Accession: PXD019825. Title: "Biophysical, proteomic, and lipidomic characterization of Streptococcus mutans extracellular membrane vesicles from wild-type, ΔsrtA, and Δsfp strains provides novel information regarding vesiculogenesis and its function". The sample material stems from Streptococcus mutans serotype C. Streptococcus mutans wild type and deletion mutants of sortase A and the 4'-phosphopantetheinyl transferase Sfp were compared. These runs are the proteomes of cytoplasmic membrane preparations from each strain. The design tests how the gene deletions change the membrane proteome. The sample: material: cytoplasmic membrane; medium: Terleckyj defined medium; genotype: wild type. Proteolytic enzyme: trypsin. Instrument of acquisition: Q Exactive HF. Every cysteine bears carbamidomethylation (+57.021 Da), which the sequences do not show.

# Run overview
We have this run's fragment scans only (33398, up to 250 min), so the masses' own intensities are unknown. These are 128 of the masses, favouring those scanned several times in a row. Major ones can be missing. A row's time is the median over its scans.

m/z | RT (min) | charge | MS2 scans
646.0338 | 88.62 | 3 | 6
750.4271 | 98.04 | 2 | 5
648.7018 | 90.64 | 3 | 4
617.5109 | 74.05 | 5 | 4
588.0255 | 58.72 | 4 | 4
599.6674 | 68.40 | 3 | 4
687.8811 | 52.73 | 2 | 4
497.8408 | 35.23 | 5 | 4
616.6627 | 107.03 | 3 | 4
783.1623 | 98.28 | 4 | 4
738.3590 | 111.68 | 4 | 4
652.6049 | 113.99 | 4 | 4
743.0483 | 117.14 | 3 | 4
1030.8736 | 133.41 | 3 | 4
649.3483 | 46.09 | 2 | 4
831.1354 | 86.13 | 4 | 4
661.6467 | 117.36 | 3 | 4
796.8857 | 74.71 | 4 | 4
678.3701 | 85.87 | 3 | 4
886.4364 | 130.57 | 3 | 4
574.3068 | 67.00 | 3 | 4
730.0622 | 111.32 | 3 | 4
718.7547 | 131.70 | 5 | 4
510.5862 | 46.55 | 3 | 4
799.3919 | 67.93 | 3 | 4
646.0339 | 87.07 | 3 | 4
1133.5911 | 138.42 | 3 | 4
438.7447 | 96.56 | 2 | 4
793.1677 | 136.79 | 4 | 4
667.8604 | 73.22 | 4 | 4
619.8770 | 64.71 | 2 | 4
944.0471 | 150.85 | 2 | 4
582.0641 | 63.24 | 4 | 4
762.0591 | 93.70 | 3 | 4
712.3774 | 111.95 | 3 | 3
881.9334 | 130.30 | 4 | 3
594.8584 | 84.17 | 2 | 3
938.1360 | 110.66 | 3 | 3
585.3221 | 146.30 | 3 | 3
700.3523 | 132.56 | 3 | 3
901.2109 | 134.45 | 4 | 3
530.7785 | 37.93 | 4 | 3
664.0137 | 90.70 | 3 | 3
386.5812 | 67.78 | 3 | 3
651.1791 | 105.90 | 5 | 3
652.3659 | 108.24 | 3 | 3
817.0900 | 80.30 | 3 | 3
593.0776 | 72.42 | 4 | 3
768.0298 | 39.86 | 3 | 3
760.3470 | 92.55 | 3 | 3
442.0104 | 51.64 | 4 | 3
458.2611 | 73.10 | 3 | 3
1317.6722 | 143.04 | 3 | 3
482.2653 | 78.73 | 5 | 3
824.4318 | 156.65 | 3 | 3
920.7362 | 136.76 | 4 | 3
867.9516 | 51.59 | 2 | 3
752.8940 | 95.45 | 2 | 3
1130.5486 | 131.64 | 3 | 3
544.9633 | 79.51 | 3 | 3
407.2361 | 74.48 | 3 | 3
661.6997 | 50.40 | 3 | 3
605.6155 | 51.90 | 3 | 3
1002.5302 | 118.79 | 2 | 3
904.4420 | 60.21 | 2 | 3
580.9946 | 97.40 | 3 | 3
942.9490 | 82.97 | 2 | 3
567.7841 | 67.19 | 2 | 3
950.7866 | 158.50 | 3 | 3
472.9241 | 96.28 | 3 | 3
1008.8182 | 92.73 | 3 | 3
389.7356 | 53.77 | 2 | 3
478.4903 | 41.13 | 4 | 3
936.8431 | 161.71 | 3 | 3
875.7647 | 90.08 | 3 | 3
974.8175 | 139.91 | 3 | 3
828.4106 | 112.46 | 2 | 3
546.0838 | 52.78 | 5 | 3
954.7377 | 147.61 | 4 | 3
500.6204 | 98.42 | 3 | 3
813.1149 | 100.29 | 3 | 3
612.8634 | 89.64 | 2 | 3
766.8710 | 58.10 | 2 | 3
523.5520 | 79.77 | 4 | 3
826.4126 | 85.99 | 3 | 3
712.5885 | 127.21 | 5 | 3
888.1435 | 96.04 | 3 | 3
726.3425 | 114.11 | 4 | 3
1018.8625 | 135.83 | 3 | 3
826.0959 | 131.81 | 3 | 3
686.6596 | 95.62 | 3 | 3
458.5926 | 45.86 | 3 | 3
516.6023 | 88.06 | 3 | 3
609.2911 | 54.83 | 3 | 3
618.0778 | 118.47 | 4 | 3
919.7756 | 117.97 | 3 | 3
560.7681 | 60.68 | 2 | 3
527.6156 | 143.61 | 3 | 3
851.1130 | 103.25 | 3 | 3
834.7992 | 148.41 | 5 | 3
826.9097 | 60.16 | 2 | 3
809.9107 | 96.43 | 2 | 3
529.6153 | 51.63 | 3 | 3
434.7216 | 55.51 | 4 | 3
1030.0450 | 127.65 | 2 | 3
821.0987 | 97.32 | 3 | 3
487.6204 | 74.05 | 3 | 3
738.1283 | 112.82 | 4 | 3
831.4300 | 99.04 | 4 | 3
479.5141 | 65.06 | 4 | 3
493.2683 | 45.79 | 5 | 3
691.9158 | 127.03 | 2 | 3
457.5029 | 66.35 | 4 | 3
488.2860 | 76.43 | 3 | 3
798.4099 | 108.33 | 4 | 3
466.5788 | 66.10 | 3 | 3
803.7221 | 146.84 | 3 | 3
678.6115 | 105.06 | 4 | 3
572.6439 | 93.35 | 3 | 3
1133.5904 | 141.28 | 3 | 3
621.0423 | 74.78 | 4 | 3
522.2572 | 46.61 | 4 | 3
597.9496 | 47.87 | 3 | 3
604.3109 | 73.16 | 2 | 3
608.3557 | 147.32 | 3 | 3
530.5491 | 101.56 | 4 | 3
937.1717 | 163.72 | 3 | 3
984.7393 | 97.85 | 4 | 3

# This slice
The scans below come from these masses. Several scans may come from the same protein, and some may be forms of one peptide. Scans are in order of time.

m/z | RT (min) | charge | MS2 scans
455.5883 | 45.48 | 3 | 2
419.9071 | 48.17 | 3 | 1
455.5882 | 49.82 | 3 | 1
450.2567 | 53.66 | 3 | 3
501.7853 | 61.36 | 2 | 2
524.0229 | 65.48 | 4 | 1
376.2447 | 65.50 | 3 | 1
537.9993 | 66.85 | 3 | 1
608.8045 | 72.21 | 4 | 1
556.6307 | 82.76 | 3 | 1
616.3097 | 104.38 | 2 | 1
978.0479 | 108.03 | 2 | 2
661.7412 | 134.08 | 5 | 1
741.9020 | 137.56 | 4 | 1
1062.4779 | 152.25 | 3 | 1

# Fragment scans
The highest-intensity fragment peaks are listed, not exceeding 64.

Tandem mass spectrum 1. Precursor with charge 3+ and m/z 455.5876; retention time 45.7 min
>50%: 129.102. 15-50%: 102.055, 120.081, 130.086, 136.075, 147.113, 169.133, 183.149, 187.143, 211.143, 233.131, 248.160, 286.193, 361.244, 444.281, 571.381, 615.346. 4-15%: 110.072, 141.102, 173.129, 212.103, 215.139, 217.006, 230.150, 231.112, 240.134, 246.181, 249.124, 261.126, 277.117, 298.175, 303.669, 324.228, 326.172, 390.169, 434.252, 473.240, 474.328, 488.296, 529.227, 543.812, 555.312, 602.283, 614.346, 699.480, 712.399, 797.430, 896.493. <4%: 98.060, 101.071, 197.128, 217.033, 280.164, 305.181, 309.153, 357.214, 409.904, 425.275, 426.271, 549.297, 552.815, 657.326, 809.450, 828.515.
Identified fragments: y(1) +K (147.11), y(2) +T (248.16), y(3) +I (361.24), y(4) +I (474.33), y(5) +P (571.38), y(5)++ (286.19), y(6) +K (699.48), y(7) +E (828.52), y(8)++ +F (488.30), y(9)++ +E (552.82), b(2) +M(+15.99)I (261.13), b(3) +E (390.17), y(1)-H2O (129.10), y(1)-NH3 (130.09), y(2)-H2O (230.15), y(9)-H2O++ (543.81), b(2)-CH4SO (197.13), b(3)-CH4SO (326.17), b(4)-CH4SO (473.24), b(5)-CH4SO (602.28), a(2) (233.13), internal PII (324.23), internal PIIT (425.28), immonium E (102.06), immonium F (120.08)
What it could be:
1. M(+15.99)IEFEKPIITK (99%)
Apparently also in the isolation window: KAHPYSIVIPPPNVTGK (4+), giving y(3) (305.18), b(4) (434.25), y(6) (615.35), y(7) (712.40), b(7) (797.43), y(8) (809.45), b(8) (896.49)

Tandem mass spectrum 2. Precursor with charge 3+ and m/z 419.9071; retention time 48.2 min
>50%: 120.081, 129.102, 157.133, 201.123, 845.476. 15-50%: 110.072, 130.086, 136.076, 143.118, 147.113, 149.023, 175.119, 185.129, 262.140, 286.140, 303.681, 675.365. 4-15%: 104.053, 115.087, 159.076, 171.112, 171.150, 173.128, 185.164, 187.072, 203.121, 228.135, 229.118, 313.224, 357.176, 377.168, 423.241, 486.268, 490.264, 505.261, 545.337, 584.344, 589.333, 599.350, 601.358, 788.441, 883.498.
Identified fragments: y(1) +K (147.11), y(2) +D (262.14), y(3) +N(+0.98) (377.17), y(4) +K (505.26), y(6) +GL (675.37), y(8) +GL (845.48), y(8)++ (423.24), b(2) +LA (185.13), y(1)-H2O (129.10), y(1)-NH3 (130.09), a(2) (157.13), internal GLG (228.14), internal DLG (286.14), internal ADLG (357.18)
What it could be:
1. LADLGLGLKN(+0.98)DK (99%)

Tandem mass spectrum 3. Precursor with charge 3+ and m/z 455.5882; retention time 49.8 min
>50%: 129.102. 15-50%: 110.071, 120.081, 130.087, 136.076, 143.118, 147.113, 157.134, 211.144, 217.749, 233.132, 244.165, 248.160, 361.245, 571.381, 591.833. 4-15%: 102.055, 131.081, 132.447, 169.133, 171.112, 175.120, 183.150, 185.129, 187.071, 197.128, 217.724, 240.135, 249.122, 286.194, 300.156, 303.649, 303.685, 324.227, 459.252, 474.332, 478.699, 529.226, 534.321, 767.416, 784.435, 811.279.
Same precursor as scan 1, but 4 min later. Shared peaks include that scan's y(1), y(2), y(3), y(4), y(5) and y(5)++.
Identified fragments: y(1) +K (147.11), y(2) +T (248.16), y(3) +I (361.25), y(4) +I (474.33), y(5) +P (571.38), y(5)++ (286.19), y(1)-H2O (129.10), y(1)-NH3 (130.09), b(2)-CH4SO (197.13), a(2) (233.13), internal PII (324.23), immonium E (102.06), immonium F (120.08)
What it could be:
1. M(+15.99)IEFEKPIITK (99%)

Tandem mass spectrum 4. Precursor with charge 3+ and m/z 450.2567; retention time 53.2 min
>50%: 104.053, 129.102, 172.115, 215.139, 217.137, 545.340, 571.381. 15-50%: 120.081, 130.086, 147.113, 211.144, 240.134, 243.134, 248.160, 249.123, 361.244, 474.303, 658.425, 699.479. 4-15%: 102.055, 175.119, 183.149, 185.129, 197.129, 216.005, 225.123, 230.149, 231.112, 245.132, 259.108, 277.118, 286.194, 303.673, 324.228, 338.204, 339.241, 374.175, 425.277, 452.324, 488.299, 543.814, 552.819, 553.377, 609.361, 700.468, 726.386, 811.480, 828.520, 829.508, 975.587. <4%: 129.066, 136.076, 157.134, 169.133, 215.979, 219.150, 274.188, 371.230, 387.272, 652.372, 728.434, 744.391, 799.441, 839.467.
Relative to scan 1, this peptide measures about 15.99 Da lighter. Recurring here: that scan's y(2), y(3), y(5), y(5)++, y(6), y(7), y(8)++ and y(9)++. Shifted by that mass: that scan's b(2) to 245.13, b(3) to 374.18.
Identified fragments: y(1) +K (147.11), y(2) +T (248.16), y(3) +I (361.24), y(5) +PI (571.38), y(5)++ (286.19), y(6) +K (699.48), y(7) +E (828.52), y(8) +F (975.59), y(8)++ (488.30), y(9)++ +E (552.82), y(10)++ +I (609.36), b(2) +MI (245.13), b(3) +E (374.18), y(1)-H2O (129.10), y(1)-NH3 (130.09), y(2)-H2O (230.15), y(9)-H2O++ (543.81), a(2) (217.14), internal PI-CO (183.15), internal IT-H2O (197.13), internal PI (211.14), internal IT (215.14), internal EF-CO (249.12), internal EF-H2O (259.11), internal EF (277.12), internal PII (324.23), internal KPI (339.24), internal PIIT (425.28), internal KPII (452.32), immonium E (102.06), immonium M (104.05), immonium F (120.08)
What it could be:
1. MIEFEKPIITK (99%)
Apparently also in the isolation window: EIIASLVR (2+), giving y(1) (175.12), b(2) (243.13), y(2) (274.19), y(3) (387.27), y(4) (474.30), y(5) (545.34), y(6) (658.43)

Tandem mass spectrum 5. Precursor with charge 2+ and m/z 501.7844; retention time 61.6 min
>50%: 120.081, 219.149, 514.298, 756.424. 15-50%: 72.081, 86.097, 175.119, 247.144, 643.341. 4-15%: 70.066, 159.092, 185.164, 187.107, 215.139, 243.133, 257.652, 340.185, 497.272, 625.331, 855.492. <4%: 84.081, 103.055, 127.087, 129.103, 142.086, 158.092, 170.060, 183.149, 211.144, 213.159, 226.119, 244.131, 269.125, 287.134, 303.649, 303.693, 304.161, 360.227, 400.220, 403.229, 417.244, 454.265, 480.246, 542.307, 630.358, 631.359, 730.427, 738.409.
Identified fragments: y(1) +R (175.12), y(2) +E (304.16), y(3) +L (417.24), y(4) +P (514.30), y(4)++ (257.65), y(5) +E (643.34), y(6) +I (756.42), y(7) +V (855.49), b(2) +FV (247.14), b(3) +I (360.23), y(1)-NH3 (158.09), y(2)-NH3 (287.13), y(3)-NH3 (400.22), y(4)-NH3 (497.27), y(5)-H2O (625.33), y(6)-H2O (738.41), a(2) (219.15), internal PL-CO (183.15), internal VI-CO (185.16), internal PL (211.14), internal VI (213.16), internal IE-CO (215.14), internal IE (243.13), internal IEP (340.19), immonium P (70.07), immonium V (72.08), immonium L/I (86.10), immonium F (120.08)
What it could be:
1. FVIEPLER (99%)

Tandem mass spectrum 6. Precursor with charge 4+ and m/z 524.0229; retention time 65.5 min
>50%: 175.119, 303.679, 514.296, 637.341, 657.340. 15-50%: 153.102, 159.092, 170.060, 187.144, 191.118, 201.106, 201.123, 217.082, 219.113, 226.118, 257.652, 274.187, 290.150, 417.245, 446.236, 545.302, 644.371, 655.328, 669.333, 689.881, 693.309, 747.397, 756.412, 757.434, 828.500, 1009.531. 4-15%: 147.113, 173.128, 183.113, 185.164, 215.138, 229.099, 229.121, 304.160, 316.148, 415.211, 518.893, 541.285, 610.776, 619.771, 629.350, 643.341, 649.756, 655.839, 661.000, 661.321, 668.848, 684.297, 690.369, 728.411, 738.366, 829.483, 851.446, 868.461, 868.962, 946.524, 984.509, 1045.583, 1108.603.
Against scan 5, this peptide measures about 1090.51 Da heavier. The peaks in common include that scan's y(1), y(2), y(3), y(4), y(4)++, y(5) and y(6).
Identified fragments: y(1) +R (175.12), y(2) +E (304.16), y(3) +L (417.25), y(4) +P (514.30), y(4)++ (257.65), y(5) +E (643.34), y(6) +I (756.41), y(11)++ (689.88), y(12)++ +D (747.40), y(13)+++ +K (541.29), y(14)++ +N (868.46), b(2) +ID (229.12), b(11)++ (669.33), a(2) (201.12), y(14)++ isotope (868.96)
What it could be:
1. IDENKDYGRFVIEPLER (99%)

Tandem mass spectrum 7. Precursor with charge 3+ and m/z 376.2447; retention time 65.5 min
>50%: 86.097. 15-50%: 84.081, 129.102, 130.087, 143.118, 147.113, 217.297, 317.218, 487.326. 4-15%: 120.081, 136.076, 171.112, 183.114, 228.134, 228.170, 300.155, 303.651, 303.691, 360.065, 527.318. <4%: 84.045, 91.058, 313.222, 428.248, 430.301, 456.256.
Identified fragments: y(1) +K (147.11), y(3) +GL (317.22), y(4) +L (430.30), y(5) +G (487.33), b(2) +VK (228.17), b(5) +LAD (527.32), y(1)-H2O (129.10), y(1)-NH3 (130.09), internal LG-CO (143.12), internal LG (171.11), internal GLG (228.13), internal LAD (300.16), internal KLA (313.22), internal KLAD (428.25), immonium K-NH3 (84.08), immonium L/I (86.10)
What it could be:
1. VKLADLGLGLK (99%)

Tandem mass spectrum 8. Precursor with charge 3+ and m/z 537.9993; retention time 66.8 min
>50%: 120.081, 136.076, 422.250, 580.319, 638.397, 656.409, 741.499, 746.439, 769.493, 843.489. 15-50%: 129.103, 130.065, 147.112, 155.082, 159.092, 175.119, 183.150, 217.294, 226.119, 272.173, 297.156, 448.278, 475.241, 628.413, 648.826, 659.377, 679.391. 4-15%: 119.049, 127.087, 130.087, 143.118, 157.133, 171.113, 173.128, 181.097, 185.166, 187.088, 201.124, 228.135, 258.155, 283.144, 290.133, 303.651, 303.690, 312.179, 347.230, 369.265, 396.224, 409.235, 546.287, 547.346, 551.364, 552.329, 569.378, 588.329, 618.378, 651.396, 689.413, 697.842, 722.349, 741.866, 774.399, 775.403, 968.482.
Identified fragments: y(1) +K (147.11), y(3) +SI (347.23), y(4) +T (448.28), y(5) +V (547.35), y(6) +A (618.38), y(7) +A (689.41), y(8) +G (746.44), y(9) +P (843.49), y(9)++ (422.25), b(3) +RVL (369.27), b(5) +LS (569.38), b(6) +S (656.41), b(7) +L (769.49), y(1)-H2O (129.10), y(1)-NH3 (130.09), b(2)-NH3++ (120.08), b(5)-H2O (551.36), b(6)-H2O (638.40), a(6) (628.41), a(7) (741.50), internal PGA (226.12), internal PGAA (297.16), internal PGAAV (396.22)
What it could be:
1. RVLLSSLPGAAVTSIK (99%)

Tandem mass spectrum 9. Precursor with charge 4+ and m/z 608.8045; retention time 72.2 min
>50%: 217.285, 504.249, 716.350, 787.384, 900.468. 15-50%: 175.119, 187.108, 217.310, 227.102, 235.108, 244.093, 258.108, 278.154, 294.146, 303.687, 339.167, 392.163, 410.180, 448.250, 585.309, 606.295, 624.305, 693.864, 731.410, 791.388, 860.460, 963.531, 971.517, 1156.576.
Identified fragments: y(1) +R (175.12), y(4) +ATT (448.25), y(5) +H (585.31), y(6) +M (716.35), y(7) +A (787.38), y(8) +L (900.47), y(9) +A (971.52), y(11) +AN (1156.58), b(3) +AAD (258.11)
What it could be:
1. AADFEKVGDLTEANALAMHATTR (90%)

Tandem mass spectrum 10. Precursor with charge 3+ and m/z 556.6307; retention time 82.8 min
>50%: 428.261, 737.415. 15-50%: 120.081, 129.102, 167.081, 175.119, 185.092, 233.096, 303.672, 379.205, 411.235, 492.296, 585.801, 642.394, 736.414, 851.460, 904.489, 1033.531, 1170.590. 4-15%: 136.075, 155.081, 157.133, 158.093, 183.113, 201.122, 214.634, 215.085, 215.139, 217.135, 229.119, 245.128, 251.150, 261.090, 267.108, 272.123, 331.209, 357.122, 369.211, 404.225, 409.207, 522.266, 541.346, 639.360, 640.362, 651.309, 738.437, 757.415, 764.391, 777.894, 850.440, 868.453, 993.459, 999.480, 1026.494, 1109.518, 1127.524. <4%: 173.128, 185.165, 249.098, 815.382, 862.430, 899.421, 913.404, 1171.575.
Identified fragments: y(1) +R (175.12), y(3) +GV (331.21), y(4) +P (428.26), y(4)++ (214.63), y(5) +I (541.35), y(6) +T (642.39), y(7) +D (757.42), y(8) +F (904.49), y(9) +E (1033.53), y(10) +H (1170.59), y(10)++ (585.80), y(14)++ (777.89), b(2) +ID (229.12), b(7) (764.39), b(9) +FD (1026.49), b(10) +T (1127.52), y(1)-NH3 (158.09), y(4)-NH3 (411.24), b(10)-H2O (1109.52), a(2) (201.12), internal PG (155.08), internal TI (215.14), internal HE-H2O (249.10), internal LH (251.15), internal HE (267.11), internal DGV (272.12), internal TIPG (369.21), immonium F (120.08)
What it could be:
1. IDGVLHEFDTIPGVR (99%)

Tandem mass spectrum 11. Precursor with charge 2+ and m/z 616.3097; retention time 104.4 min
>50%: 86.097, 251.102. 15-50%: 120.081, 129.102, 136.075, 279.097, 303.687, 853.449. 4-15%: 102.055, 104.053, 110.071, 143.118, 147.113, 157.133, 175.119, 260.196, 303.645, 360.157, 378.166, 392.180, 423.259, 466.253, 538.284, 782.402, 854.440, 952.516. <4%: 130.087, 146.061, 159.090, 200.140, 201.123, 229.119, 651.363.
Identified fragments: y(1) +K (147.11), y(2) +L (260.20), y(3) +Y (423.26), y(4) +D (538.28), y(5) +L (651.36), y(6) +M (782.40), y(7) +A (853.45), y(8) +V (952.52), b(2) +DY (279.10), b(3) +V (378.17), y(1)-H2O (129.10), y(1)-NH3 (130.09), b(3)-H2O (360.16), a(2) (251.10), internal LD-CO (201.12), internal LD (229.12), internal LDY (392.18), immonium L/I (86.10), immonium M (104.05), immonium Y (136.08)
What it could be:
1. DYVAMLDYLK at M+1 (99%)

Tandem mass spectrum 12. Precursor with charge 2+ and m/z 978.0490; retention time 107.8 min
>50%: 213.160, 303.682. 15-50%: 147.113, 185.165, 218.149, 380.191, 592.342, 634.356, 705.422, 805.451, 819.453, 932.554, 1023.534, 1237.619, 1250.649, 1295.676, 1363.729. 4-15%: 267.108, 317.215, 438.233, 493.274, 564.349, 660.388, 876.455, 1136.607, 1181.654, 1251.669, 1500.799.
Identified fragments: y(1) +K (147.11), y(2) +A (218.15), y(3) +V (317.22), y(6) +LTE (660.39), y(8) +TD (876.46), y(9) +F (1023.53), y(10) +L (1136.61), y(11) +N (1250.65), y(12) +L (1363.73), y(13) +H (1500.80), b(2) +VL (213.16), b(5) +IEH (592.34), b(6) +L (705.42), b(7) +N (819.45), b(8) +L (932.55), b(11) +FTD (1295.68), a(2) (185.17), a(5) (564.35), internal EH (267.11), internal IEH (380.19), internal LIEH (493.27)
What it could be:
1. VLIEHLNLFTDLTEVAK (99%)

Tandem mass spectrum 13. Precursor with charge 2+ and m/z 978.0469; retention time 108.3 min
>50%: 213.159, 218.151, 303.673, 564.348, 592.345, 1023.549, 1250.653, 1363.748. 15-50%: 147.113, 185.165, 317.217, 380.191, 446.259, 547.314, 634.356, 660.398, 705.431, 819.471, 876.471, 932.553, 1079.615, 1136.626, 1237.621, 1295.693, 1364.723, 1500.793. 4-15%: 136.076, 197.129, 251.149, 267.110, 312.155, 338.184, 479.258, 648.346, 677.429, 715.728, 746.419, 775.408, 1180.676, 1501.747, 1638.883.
The same precursor as scan 12. Recurring here: scan 12's y(3), y(6), y(8), y(9), y(10), y(11), y(12) and y(13).
Identified fragments: y(1) +K (147.11), y(2) +A (218.15), y(3) +V (317.22), y(4) +E (446.26), y(5) +T (547.31), y(6) +L (660.40), y(7) +D (775.41), y(8) +T (876.47), y(9) +F (1023.55), y(10) +L (1136.63), y(11) +N (1250.65), y(12) +L (1363.75), y(13) +H (1500.79), b(2) +VL (213.16), b(5) +IEH (592.35), b(6) +L (705.43), b(7) +N (819.47), b(8) +L (932.55), b(9) +F (1079.62), b(10) +T (1180.68), b(11) +D (1295.69), b(11)++ (648.35), b(14) +LTE (1638.88), b(13)-H2O++ (746.42), a(2) (185.17), a(5) (564.35), internal HL (251.15), internal EH (267.11), internal IEH (380.19)
What it could be:
1. VLIEHLNLFTDLTEVAK (99%)

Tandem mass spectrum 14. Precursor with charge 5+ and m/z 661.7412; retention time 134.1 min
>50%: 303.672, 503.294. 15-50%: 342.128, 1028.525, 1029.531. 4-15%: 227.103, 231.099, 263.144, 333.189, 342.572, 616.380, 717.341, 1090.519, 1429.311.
Identified fragments: y(3) +SAR (333.19), y(5) +GL (503.29), y(6) +L (616.38), b(10) (1090.52), internal PE (227.10), internal PED (342.13)
What it could be:
1. VGSNDNFDKLTIEIMTNGTIIPEDALGLSAR (60%)
2. another sequence or form (40%)

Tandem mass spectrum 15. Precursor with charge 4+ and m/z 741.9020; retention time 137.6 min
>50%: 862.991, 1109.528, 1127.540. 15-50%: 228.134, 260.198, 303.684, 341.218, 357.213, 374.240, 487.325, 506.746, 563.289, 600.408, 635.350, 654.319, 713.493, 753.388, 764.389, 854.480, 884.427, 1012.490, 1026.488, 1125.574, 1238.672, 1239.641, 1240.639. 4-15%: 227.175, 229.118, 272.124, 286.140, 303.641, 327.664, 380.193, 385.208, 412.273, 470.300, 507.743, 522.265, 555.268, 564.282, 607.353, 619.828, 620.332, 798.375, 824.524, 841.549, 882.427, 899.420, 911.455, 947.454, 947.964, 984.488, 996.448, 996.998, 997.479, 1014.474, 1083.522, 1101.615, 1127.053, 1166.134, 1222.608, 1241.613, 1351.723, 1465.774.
Against scan 10, this peptide measures about 1296.71 Da heavier. Shared peaks include scan 10's b(2), b(7), b(9) and b(10). Shifted by that mass, divided by the ion's charge: that scan's y(4)++ to 862.99 (y(15)++ here).
Identified fragments: y(2) +IK (260.20), y(3) +N (374.24), y(4) +L (487.33), y(5) +I (600.41), y(6) +I (713.49), y(7) +Q (841.55), y(15)++ (862.99), b(2) +ID (229.12), b(3) +G (286.14), b(4) +V (385.21), b(6) +LH (635.35), b(7) +E (764.39), b(8) +F (911.46), b(9) +D (1026.49), b(10) +T (1127.54), b(18)++ (997.00), b(22)++ (1239.64), y(3)-NH3 (357.21), y(4)-NH3 (470.30), y(7)-NH3 (824.52), y(15)-NH3++ (854.48), b(10)-H2O (1109.53), b(10)-H2O++ (555.27), b(11)-H2O (1222.61), a(6) (607.35), internal II (227.18), internal LN (228.13), internal DGV (272.12), internal ILN (341.22), internal LHE (380.19), internal PGVRED (654.32)
What it could be:
1. IDGVLHEFDTIPGVREDVMQIILNIK (99%)

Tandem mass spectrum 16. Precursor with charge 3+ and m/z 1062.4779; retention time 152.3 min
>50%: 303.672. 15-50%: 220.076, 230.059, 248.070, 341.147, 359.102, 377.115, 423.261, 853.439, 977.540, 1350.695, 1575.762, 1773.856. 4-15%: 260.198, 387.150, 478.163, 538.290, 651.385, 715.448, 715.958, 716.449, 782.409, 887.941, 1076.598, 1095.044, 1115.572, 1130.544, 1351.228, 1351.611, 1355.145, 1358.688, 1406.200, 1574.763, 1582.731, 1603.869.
Identified fragments: y(2) +LK (260.20), y(3) +Y (423.26), y(4) +D (538.29), y(6) +ML (782.41), y(7) +A (853.44), y(9) +YV (1115.57), y(11) +KD (1358.69), y(13) +SE (1574.76), y(15) +AQ (1773.86), b(2) +CS (248.07), b(3) +E (377.12), b(4) +T (478.16), b(2)-H2O (230.06), b(3)-H2O (359.10), a(2) (220.08), y(13) isotope (1575.76)
What it could be:
1. CSETSTNFADWIAQSEKDYVAMLDYLK (90%)

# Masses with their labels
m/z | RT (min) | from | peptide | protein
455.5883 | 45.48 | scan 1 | M(+15.99)IEFEKPIITK | rpoA
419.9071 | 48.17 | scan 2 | LADLGLGLKN(+0.98)DK | rpoA
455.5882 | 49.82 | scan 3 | M(+15.99)IEFEKPIITK | rpoA
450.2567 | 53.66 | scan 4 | MIEFEKPIITK | rpoA
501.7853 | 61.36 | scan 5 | FVIEPLER | rpoA
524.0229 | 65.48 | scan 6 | IDENKDYGRFVIEPLER | rpoA
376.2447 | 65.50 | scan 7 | VKLADLGLGLK | rpoA
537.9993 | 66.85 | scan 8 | RVLLSSLPGAAVTSIK | rpoA
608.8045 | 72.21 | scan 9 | AADFEKVGDLTEANALAMHATTR | mvaD
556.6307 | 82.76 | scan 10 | IDGVLHEFDTIPGVR | rpoA
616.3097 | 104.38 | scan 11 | DYVAMLDYLK at M+1 | mvaD
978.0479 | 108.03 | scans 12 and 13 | VLIEHLNLFTDLTEVAK | rpoA
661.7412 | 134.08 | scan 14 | VGSNDNFDKLTIEIMTNGTIIPEDALGLSAR (uncertain) | rpoA, if the peptide is right
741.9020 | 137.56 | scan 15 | IDGVLHEFDTIPGVREDVMQIILNIK | rpoA
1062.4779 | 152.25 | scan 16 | CSETSTNFADWIAQSEKDYVAMLDYLK | a variant or close relative of mvaD

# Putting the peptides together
- Scans 1, 2, 3, 4, 5, 6, 7, 8, 10, 12, 13 and 15: 9 peptides of DNA-directed RNA polymerase subunit alpha (rpoA, Q8DS36). These scans cover residues 1-28, 40-81, 214-230 and 299-312 of its 312 residues. Scan 14 may belong here too.
- Scans 9, 11 and 16: 3 peptides of diphosphomevalonate decarboxylase (mvaD, A0AAX1K4V9) or of its close relatives.